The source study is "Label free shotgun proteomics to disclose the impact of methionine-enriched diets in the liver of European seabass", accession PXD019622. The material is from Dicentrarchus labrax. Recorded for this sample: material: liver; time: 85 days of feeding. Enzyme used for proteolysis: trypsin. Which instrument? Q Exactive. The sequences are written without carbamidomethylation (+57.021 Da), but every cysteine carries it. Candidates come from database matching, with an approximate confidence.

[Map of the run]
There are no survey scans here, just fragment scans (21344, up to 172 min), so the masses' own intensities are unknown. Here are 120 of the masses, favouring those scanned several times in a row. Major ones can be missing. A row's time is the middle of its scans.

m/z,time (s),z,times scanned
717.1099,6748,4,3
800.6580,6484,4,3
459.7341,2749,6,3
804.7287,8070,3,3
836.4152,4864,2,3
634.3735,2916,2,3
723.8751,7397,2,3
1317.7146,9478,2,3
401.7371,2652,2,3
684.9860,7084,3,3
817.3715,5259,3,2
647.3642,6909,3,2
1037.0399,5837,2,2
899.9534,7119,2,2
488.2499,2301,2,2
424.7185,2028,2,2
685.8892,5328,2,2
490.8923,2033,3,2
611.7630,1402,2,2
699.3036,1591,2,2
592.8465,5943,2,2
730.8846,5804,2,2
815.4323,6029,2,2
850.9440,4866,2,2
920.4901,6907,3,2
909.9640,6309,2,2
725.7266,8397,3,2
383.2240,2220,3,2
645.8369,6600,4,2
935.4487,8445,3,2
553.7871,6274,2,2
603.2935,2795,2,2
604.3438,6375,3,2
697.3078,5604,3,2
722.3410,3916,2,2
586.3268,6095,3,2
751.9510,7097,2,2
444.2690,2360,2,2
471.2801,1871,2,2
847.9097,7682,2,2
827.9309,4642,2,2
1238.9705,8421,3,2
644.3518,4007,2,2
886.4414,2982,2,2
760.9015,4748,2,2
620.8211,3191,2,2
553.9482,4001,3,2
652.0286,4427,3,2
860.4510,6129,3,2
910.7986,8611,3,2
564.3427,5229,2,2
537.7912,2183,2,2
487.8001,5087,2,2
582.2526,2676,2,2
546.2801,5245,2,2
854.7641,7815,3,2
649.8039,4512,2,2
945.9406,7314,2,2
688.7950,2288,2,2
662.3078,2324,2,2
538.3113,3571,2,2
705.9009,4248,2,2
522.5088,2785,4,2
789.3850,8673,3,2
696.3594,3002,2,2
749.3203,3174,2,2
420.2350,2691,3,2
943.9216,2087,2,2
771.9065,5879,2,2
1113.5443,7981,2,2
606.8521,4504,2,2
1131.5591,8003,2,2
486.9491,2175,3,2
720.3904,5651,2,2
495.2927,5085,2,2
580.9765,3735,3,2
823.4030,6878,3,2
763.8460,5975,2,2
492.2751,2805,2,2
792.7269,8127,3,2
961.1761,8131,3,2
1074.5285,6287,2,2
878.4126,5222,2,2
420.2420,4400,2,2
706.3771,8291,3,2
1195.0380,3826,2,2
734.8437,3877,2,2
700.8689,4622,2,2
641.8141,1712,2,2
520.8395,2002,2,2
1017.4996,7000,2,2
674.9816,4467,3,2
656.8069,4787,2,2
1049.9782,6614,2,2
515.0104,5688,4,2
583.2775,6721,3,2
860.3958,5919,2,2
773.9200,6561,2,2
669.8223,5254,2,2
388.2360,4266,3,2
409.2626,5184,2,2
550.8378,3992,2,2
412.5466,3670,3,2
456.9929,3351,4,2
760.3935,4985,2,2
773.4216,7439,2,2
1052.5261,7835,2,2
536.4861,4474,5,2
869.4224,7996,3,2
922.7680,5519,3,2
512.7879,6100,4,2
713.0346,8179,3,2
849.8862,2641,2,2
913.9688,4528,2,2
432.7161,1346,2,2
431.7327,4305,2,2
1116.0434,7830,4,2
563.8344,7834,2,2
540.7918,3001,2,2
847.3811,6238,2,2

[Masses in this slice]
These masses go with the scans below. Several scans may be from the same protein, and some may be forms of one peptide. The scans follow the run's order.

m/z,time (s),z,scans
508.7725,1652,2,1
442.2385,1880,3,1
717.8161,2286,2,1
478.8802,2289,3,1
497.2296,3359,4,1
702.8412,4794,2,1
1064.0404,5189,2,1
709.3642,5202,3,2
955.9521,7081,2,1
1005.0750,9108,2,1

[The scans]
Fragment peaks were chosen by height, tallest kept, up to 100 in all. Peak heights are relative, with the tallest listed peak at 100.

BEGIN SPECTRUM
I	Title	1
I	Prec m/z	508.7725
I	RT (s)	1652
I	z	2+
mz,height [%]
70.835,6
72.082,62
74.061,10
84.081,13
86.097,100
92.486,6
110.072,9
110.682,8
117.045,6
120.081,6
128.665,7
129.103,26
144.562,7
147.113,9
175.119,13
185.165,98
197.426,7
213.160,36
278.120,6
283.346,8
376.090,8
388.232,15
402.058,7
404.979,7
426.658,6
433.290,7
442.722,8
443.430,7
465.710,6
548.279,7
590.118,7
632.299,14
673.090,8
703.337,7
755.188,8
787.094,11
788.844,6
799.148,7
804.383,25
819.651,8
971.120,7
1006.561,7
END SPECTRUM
Marked peaks: y(1)+ +R (175.119) | y(3)+ +VN (388.232) | y(5)+ +ED (632.299) | y(6)+ +A (703.337) | y(7)+ +T (804.383) | b(2)+ +LV (213.160) | a(2)+ (185.165) | Imm-V (72.082) | Imm-T (74.061) | Imm-L/I (86.097)
Candidate: LVTAEDVNR
Conf.: firm
Other contenders: none found

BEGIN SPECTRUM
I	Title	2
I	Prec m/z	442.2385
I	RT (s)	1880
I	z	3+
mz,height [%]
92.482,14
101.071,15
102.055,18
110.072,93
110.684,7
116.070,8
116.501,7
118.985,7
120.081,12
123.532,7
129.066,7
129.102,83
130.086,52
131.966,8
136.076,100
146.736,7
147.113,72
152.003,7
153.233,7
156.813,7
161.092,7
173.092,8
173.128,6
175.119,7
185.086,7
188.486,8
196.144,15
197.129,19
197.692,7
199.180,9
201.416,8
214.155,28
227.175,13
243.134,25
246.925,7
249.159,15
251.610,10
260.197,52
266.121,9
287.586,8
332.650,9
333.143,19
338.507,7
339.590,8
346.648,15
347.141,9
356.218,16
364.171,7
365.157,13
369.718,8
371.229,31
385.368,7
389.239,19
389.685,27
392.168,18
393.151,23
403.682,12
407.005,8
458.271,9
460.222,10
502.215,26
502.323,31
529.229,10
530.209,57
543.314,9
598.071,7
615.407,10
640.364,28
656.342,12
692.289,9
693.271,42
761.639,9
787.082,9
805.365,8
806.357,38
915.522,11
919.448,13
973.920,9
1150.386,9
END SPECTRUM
Marked peaks: y(1)+ +K (147.113) | y(2)+ +L (260.197) | y(3)+ +E (389.239) | y(4)+ +I (502.323) | y(5)+ +I (615.407) | y(7)+ +HY (915.522) | y(7)++ (458.271) | y(1)-H2O+ (129.102) | y(1)-NH3+ (130.086) | y(3)-H2O+ (371.229) | b(4)-H2O+ (392.168) | b(4)-NH3+ (393.151) | b(5)-H2O+ (529.229) | b(5)-NH3+ (530.209) | b(6)-H2O+ (692.289) | b(6)-NH3+ (693.271) | b(6)-H2O++ (346.648) | b(6)-NH3++ (347.141) | b(7)-NH3+ (806.357) | b(7)-NH3++ (403.682) | b(8)-NH3+ (919.448) | b(8)-NH3++ (460.222) | a(1)+ (101.071) | internal II-CO (199.180) | internal II (227.175) | internal IE (243.134) | internal IIE (356.218) | Imm-E (102.055) | Imm-H (110.072) | Imm-Y (136.076)
Candidate: QGSHHYIIELK
Conf.: firm
Other contenders: none found

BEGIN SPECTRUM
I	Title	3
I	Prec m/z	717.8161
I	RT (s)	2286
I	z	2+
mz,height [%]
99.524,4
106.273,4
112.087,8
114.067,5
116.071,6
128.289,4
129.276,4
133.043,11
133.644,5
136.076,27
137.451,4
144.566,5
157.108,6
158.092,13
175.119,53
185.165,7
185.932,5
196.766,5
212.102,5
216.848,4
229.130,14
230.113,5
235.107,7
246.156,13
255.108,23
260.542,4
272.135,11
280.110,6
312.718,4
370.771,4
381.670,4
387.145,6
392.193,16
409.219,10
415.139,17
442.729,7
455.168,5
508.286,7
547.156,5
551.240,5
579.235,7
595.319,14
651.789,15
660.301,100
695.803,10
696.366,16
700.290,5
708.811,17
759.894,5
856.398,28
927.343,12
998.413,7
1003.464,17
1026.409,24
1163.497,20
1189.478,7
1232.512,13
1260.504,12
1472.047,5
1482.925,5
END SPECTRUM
Marked peaks: y(1)+ +R (175.119) | y(2)+ +A (246.156) | y(3)+ +Y (409.219) | y(4)+ +V (508.286) | y(5)+ +S (595.319) | y(6)+ +T (696.366) | y(7)+ +C (856.398) | y(8)+ +F (1003.464) | y(9)+ +C (1163.497) | y(10)++ +R (660.301) | b(2)+ +DR (272.135) | b(4)+ +CF (579.235) | b(7)+ +CTS (927.343) | b(8)+ +V (1026.409) | b(9)+ +Y (1189.478) | b(10)+ +A (1260.504) | y(1)-H2O+ (157.108) | y(1)-NH3+ (158.092) | y(2)-NH3+ (229.130) | y(3)-NH3+ (392.193) | y(10)-NH3++ (651.789) | b(2)-NH3+ (255.108) | b(3)-NH3+ (415.139) | b(7)-H2O++ (455.168) | a(4)+ (551.240) | a(8)+ (998.413) | a(10)+ (1232.512) | parent-H2O++ (708.811) | internal YA (235.107) | Imm-R-NH3 (112.087) | Imm-C(cam) (133.043) | Imm-Y (136.076)
Candidate: DRCFCTSVYAR
Conf.: firm
Other contenders: none found

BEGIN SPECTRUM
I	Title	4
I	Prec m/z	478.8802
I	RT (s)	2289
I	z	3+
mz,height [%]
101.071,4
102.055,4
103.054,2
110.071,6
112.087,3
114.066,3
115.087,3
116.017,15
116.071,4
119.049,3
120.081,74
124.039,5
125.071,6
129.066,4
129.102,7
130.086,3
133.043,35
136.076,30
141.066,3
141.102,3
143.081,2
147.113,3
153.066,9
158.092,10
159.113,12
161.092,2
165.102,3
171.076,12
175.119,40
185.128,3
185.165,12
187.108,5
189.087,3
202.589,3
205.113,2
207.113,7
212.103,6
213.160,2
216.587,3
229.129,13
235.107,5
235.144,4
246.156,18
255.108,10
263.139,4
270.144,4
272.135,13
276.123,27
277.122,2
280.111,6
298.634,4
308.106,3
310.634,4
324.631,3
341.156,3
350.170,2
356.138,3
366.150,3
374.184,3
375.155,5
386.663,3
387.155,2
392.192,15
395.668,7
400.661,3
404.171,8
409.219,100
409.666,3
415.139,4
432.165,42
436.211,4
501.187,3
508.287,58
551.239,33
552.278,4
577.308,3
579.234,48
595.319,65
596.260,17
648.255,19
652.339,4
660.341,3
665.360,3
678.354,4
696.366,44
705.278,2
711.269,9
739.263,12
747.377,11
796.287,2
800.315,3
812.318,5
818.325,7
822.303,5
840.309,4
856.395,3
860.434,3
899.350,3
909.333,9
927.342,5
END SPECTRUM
Same neutral mass as scan 3, in a different charge state and at about the same time. Recurring here: that scan's b(7)+, y(1)+, y(2)+, y(3)+, y(4)+, y(5)+, y(6)+ and y(7)+.
Marked peaks: y(1)+ +R (175.119) | y(2)+ +A (246.156) | y(3)+ +Y (409.219) | y(3)++ (205.113) | y(4)+ +V (508.287) | y(5)+ +S (595.319) | y(6)+ +T (696.366) | y(7)+ +C (856.395) | b(2)+ +DR (272.135) | b(3)+ +C (432.165) | b(3)++ (216.587) | b(4)+ +F (579.234) | b(5)+ +C (739.263) | b(6)+ +T (840.309) | b(7)+ +S (927.342) | y(1)-NH3+ (158.092) | y(2)-NH3+ (229.129) | y(3)-NH3+ (392.192) | y(5)-H2O+ (577.308) | y(6)-H2O+ (678.354) | b(2)-NH3+ (255.108) | b(3)-NH3+ (415.139) | b(6)-H2O+ (822.303) | b(7)-H2O+ (909.333) | a(3)+ (404.171) | a(4)+ (551.239) | a(5)+ (711.269) | a(6)+ (812.318) | a(7)+ (899.350) | internal SV-CO (159.113) | internal TS-CO (161.092) | internal TS-H2O (171.076) | internal SV (187.108) | internal TS (189.087) | internal YA-CO (207.113) | internal YA (235.107) | internal VY-CO (235.144) | internal VY (263.139) | internal CF-CO (280.111) | internal CF (308.106) | internal SVY (350.170) | Imm-R-NH3 (112.087) | Imm-F (120.081) | Imm-C(cam) (133.043) | Imm-Y (136.076)
Candidate: DRCFCTSVYAR
Conf.: firm
Other contenders: none found

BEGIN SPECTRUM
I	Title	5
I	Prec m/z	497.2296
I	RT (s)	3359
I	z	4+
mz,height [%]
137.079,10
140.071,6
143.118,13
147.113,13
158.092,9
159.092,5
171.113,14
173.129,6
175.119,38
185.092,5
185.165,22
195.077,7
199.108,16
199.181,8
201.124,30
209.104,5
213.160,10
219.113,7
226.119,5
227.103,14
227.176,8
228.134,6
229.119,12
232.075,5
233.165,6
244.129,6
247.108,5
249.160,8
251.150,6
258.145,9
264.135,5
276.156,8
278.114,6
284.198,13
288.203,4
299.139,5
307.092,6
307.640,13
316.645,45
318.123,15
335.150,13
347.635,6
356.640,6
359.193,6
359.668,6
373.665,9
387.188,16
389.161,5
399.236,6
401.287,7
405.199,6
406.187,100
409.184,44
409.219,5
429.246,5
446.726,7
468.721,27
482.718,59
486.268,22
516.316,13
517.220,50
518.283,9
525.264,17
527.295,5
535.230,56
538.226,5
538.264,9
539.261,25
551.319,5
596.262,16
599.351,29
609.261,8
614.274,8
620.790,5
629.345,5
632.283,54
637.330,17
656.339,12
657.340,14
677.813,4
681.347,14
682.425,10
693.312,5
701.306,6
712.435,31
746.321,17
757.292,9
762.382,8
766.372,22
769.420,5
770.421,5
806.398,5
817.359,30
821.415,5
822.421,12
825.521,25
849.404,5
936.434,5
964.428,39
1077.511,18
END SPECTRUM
Marked peaks: y(1)+ +R (175.119) | y(2)+ +C (335.150) | y(3)+ +A (406.187) | y(4)+ +E (535.230) | y(5)+ +P (632.283) | y(5)++ (316.645) | b(5)+ (538.226) | b(6)+ +A (609.261) | b(7)+ +H (746.321) | b(7)++ (373.665) | b(8)+ +A (817.359) | b(8)++ (409.184) | b(9)+ +F (964.428) | b(9)++ (482.718) | b(10)+ +I (1077.511) | b(10)++ (539.261) | b(11)++ +Y (620.790) | b(12)++ +N (677.813) | y(1)-NH3+ (158.092) | y(2)-NH3+ (318.123) | y(3)-NH3+ (389.161) | y(4)-H2O+ (517.220) | y(5)-H2O+ (614.274) | y(5)-H2O++ (307.640) | a(3)+ (244.129) | a(9)+ (936.434) | internal PE-CO (199.108) | internal VE-CO (201.124) | internal HA (209.104) | internal AF (219.113) | internal PE (227.103) | internal VE (229.119) | internal AC (232.075) | internal YN (278.114) | internal FIYN (538.264)
Candidate: N[+0.9840]GVEHAHAFIYNPEACR
Conf.: good
Other contenders: none found

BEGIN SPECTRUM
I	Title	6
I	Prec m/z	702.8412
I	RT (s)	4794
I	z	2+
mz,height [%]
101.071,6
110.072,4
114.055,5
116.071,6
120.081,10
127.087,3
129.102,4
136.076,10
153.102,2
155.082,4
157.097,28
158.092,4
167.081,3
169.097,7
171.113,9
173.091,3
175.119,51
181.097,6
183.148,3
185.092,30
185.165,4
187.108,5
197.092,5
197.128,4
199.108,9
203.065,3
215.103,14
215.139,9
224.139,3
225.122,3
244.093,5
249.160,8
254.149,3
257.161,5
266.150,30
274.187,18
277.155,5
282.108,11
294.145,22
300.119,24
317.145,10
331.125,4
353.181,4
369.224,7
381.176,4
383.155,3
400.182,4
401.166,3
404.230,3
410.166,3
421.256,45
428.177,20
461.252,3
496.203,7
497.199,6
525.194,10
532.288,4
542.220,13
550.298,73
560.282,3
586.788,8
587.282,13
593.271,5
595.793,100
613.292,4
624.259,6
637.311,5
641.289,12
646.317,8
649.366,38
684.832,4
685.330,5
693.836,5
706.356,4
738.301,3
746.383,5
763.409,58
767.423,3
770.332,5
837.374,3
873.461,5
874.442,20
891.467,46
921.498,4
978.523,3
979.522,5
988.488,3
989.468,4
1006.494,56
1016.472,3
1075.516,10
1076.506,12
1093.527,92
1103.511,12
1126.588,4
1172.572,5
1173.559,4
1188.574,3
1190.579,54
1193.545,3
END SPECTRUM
Marked peaks: y(1)+ +R (175.119) | y(2)+ +V (274.187) | y(3)+ +F (421.256) | y(4)+ +E (550.298) | y(5)+ +V (649.366) | y(6)+ +N (763.409) | y(7)+ +Q (891.467) | y(8)+ +D (1006.494) | y(9)+ +S (1093.527) | y(10)+ +P (1190.579) | y(10)++ (595.793) | y(11)++ +T (646.317) | b(1)+ +[+42.0106]-A (114.055) | b(2)+ +T (215.103) | y(1)-NH3+ (158.092) | y(2)-NH3+ (257.161) | y(3)-NH3+ (404.230) | y(4)-H2O+ (532.288) | y(6)-NH3+ (746.383) | y(7)-H2O+ (873.461) | y(7)-NH3+ (874.442) | y(8)-H2O+ (988.488) | y(8)-NH3+ (989.468) | y(9)-H2O+ (1075.516) | y(9)-NH3+ (1076.506) | y(10)-H2O+ (1172.572) | y(10)-NH3+ (1173.559) | y(10)-H2O++ (586.788) | y(10)-NH3++ (587.282) | y(11)-H2O++ (637.311) | b(2)-H2O+ (197.092) | b(3)-H2O+ (294.145) | b(4)-H2O+ (381.176) | b(5)-H2O+ (496.203) | b(6)-H2O+ (624.259) | b(7)-H2O+ (738.301) | b(8)-H2O+ (837.374) | a(2)+ (187.108) | parent-H2O++ (693.836) | internal PS-CO (157.097) | internal PS-H2O (167.081) | internal TP-CO (171.113) | internal TP-H2O (181.097) | internal PS (185.092) | internal TP (199.108) | internal SD (203.065) | internal DQ (244.093) | internal PSD-H2O (282.108) | internal PSD (300.119) | internal SDQ (331.125) | internal TPSD (401.166) | internal PSDQ (428.177) | internal PSDQN (542.220) | internal PSDQNV (641.289) | Imm-Q (101.071) | Imm-F (120.081)
Candidate: [+42.0106]-ATPSDQNVEFVR
Conf.: firm
Other contenders: none found

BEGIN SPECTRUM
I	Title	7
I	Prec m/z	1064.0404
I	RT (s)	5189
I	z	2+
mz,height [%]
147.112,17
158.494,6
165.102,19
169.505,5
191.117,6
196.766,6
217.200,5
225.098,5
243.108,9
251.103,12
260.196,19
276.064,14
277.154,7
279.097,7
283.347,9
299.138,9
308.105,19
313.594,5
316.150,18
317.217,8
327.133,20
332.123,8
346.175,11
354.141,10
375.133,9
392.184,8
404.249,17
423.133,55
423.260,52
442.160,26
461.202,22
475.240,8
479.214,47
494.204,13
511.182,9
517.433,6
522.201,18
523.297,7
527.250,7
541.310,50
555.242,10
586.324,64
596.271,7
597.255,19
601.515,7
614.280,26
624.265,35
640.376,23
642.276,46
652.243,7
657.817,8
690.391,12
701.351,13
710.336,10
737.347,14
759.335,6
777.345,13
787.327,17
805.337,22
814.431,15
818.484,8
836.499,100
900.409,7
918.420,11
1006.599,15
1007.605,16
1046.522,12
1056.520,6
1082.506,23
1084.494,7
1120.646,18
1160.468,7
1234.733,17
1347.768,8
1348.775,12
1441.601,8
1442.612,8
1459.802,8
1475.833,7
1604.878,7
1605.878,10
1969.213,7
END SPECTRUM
Marked peaks: y(1)+ +K (147.112) | y(2)+ +L (260.196) | y(3)+ +G (317.217) | y(4)+ +S (404.249) | y(5)+ +H (541.310) | y(6)+ +V (640.376) | y(8)+ +PV (836.499) | y(10)+ +GI (1006.599) | y(11)+ +N (1120.646) | y(13)+ +NL (1347.768) | y(14)+ +Q (1475.833) | y(15)+ +E (1604.878) | b(2)+ +FC (308.105) | b(3)+ +D (423.133) | b(4)+ +V (522.201) | y(5)-H2O+ (523.297) | y(8)-H2O+ (818.484) | b(10)-NH3+ (1160.468) | a(4)+ (494.204) | internal CDV (375.133) | y(10)+ M+1 (1007.605) | y(13)+ M+1 (1348.775) | y(15)+ M+1 (1605.878)
Candidate: FCDVEQNLNGIPVVHSGLK selected as M+1
Conf.: firm
Other contenders: none found

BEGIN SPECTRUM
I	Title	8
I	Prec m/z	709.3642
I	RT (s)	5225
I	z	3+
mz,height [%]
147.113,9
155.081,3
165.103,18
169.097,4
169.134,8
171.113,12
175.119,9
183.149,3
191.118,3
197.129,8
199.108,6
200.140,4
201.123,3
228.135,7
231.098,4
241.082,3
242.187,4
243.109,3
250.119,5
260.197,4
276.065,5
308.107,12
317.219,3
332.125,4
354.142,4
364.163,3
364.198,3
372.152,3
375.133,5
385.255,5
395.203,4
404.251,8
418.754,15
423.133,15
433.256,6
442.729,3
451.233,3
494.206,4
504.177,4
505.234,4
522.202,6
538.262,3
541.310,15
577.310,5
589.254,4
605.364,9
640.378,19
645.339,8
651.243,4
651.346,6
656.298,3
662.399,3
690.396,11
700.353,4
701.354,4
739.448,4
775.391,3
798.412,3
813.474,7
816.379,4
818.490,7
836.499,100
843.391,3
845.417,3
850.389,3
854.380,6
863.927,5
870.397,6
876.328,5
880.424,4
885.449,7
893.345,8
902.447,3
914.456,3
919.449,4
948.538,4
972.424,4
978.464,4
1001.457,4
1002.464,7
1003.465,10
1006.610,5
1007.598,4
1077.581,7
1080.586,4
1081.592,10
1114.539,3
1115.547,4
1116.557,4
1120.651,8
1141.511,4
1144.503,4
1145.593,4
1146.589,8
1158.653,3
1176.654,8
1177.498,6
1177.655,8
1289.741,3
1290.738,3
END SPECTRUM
Marked peaks: y(1)+ +K (147.113) | y(2)+ +L (260.197) | y(3)+ +G (317.219) | y(4)+ +S (404.251) | y(5)+ +H (541.310) | y(6)+ +V (640.378) | y(7)+ +V (739.448) | y(8)+ +P (836.499) | y(8)++ (418.754) | y(10)+ +GI (1006.610) | y(11)+ +N (1120.651) | b(2)+ +FC (308.107) | b(3)+ +D (423.133) | b(4)+ +V (522.202) | b(5)+ +E (651.243) | b(7)+ +QN (893.345) | b(10)+ +LNG (1177.498) | y(2)-H2O+ (242.187) | y(8)-H2O+ (818.490) | b(7)-NH3+ (876.328) | a(4)+ (494.206) | internal EQN-H2O (354.142) | internal EQN (372.152) | internal CDV (375.133) | internal HSGL (395.203) | internal PVVH (433.256) | internal CDVE (504.177) | internal PVVHSG (577.310)
Candidate: FCDVEQNLNGIPVVHSGLK
Conf.: firm
Other contenders: none found

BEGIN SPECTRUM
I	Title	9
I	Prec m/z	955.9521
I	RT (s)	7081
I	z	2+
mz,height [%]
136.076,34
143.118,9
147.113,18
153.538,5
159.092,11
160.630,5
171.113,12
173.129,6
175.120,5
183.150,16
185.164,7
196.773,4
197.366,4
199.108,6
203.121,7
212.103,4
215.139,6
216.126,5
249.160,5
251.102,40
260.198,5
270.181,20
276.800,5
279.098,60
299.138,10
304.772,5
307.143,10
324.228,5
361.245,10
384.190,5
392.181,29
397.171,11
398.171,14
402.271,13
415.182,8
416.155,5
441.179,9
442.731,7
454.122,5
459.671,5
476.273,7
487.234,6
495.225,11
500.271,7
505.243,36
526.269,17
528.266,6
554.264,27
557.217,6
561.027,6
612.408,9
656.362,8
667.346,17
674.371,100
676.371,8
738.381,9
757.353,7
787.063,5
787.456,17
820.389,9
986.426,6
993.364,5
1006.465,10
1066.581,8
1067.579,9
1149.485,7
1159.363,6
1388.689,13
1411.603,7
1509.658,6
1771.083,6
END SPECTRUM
Marked peaks: y(1)+ +K (147.113) | y(2)+ +I (260.198) | y(3)+ +T (361.245) | y(4)+ +D (476.273) | y(6)+ +PT (674.371) | y(7)+ +I (787.456) | y(13)+ (1388.689) | b(2)+ +DY (279.098) | b(3)+ +L (392.181) | y(6)-H2O+ (656.362) | b(9)-H2O+ (993.364) | a(2)+ (251.102) | internal PT-CO (171.113) | internal PT (199.108) | internal TI (215.139) | internal IIP (324.228) | internal PTDT (415.182) | internal PTDTI (528.266) | Imm-Y (136.076)
Candidate: DYLMGDNSDIIPTDTIK
Conf.: firm
Other contenders: none found

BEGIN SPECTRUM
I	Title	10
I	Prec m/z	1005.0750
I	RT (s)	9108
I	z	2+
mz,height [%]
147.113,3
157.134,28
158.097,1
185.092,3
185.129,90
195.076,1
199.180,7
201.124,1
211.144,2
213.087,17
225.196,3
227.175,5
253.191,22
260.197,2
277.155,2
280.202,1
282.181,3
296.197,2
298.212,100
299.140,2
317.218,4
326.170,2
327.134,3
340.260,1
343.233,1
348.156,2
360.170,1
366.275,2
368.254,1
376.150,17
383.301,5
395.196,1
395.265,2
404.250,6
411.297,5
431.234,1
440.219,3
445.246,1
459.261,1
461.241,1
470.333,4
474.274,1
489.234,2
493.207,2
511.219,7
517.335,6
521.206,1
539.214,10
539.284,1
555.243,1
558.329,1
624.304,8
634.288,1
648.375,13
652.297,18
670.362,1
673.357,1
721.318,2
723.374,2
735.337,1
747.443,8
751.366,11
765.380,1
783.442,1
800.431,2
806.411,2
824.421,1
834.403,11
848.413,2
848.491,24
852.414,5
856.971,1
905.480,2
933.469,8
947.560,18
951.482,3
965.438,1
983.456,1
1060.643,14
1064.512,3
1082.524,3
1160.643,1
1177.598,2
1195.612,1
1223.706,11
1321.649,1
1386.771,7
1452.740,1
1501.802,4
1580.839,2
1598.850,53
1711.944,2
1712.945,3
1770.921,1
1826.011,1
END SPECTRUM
Marked peaks: y(1)+ +K (147.113) | y(2)+ +I (260.197) | y(3)+ +G (317.218) | y(4)+ +S (404.250) | y(5)+ +L (517.335) | y(6)+ +M (648.375) | y(7)+ +V (747.443) | y(8)+ +T (848.491) | y(9)+ +V (947.560) | y(10)+ +L (1060.643) | y(11)+ +Y (1223.706) | y(12)+ +Y (1386.771) | y(13)+ +D (1501.802) | y(14)+ +P (1598.850) | y(15)+ +L (1711.944) | b(2)+ +AL (185.129) | b(3)+ +L (298.212) | b(4)+ +L (411.297) | y(14)-H2O+ (1580.839) | b(3)-H2O+ (280.202) | a(2)+ (157.134) | a(4)+ (383.301) | internal PD-CO (185.092) | internal LL-CO (199.180) | internal VT (201.124) | internal LP (211.144) | internal PD (213.087) | internal LL (227.175) | internal YL (277.155) | internal YY-CO (299.140) | internal LPD (326.170) | internal YY (327.134) | internal LLL (340.260) | internal PDY (376.150) | internal VTVM (431.234) | internal YYL (440.219) | internal TVML (445.246) | internal LPDY (489.234) | internal PDYY (539.214) | internal YYLV (539.284) | internal DYYL (555.243) | internal PDYYL (652.297) | internal PDYYLV (751.366) | y(15)+ M+1 (1712.945)
Candidate: ALLLPDYYLVTVMLSGIK
Conf.: firm
Other contenders: none found

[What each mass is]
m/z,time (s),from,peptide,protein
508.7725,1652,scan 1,LVTAEDVNR,mtpn
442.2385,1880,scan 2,QGSHHYIIELK,uox
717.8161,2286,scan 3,DRCFCTSVYAR,uox
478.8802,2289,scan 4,DRCFCTSVYAR,uox
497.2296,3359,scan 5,N[+0.9840]GVEHAHAFIYNPEACR,uox
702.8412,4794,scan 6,[+42.0106]-ATPSDQNVEFVR,uox
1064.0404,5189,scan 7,FCDVEQNLNGIPVVHSGLK selected as M+1,uox
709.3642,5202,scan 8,FCDVEQNLNGIPVVHSGLK,uox
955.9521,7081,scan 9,DYLMGDNSDIIPTDTIK,uox
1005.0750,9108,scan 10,ALLLPDYYLVTVMLSGIK,snd1

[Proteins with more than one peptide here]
- Scans 2, 3, 4, 5, 6, 7, 8 and 9: 6 peptides of Uricase (uox, A0A8C4IAE6). These scans cover residues 2-13, 29-39, 51-67, 118-153 and 181-191 of its 299 residues.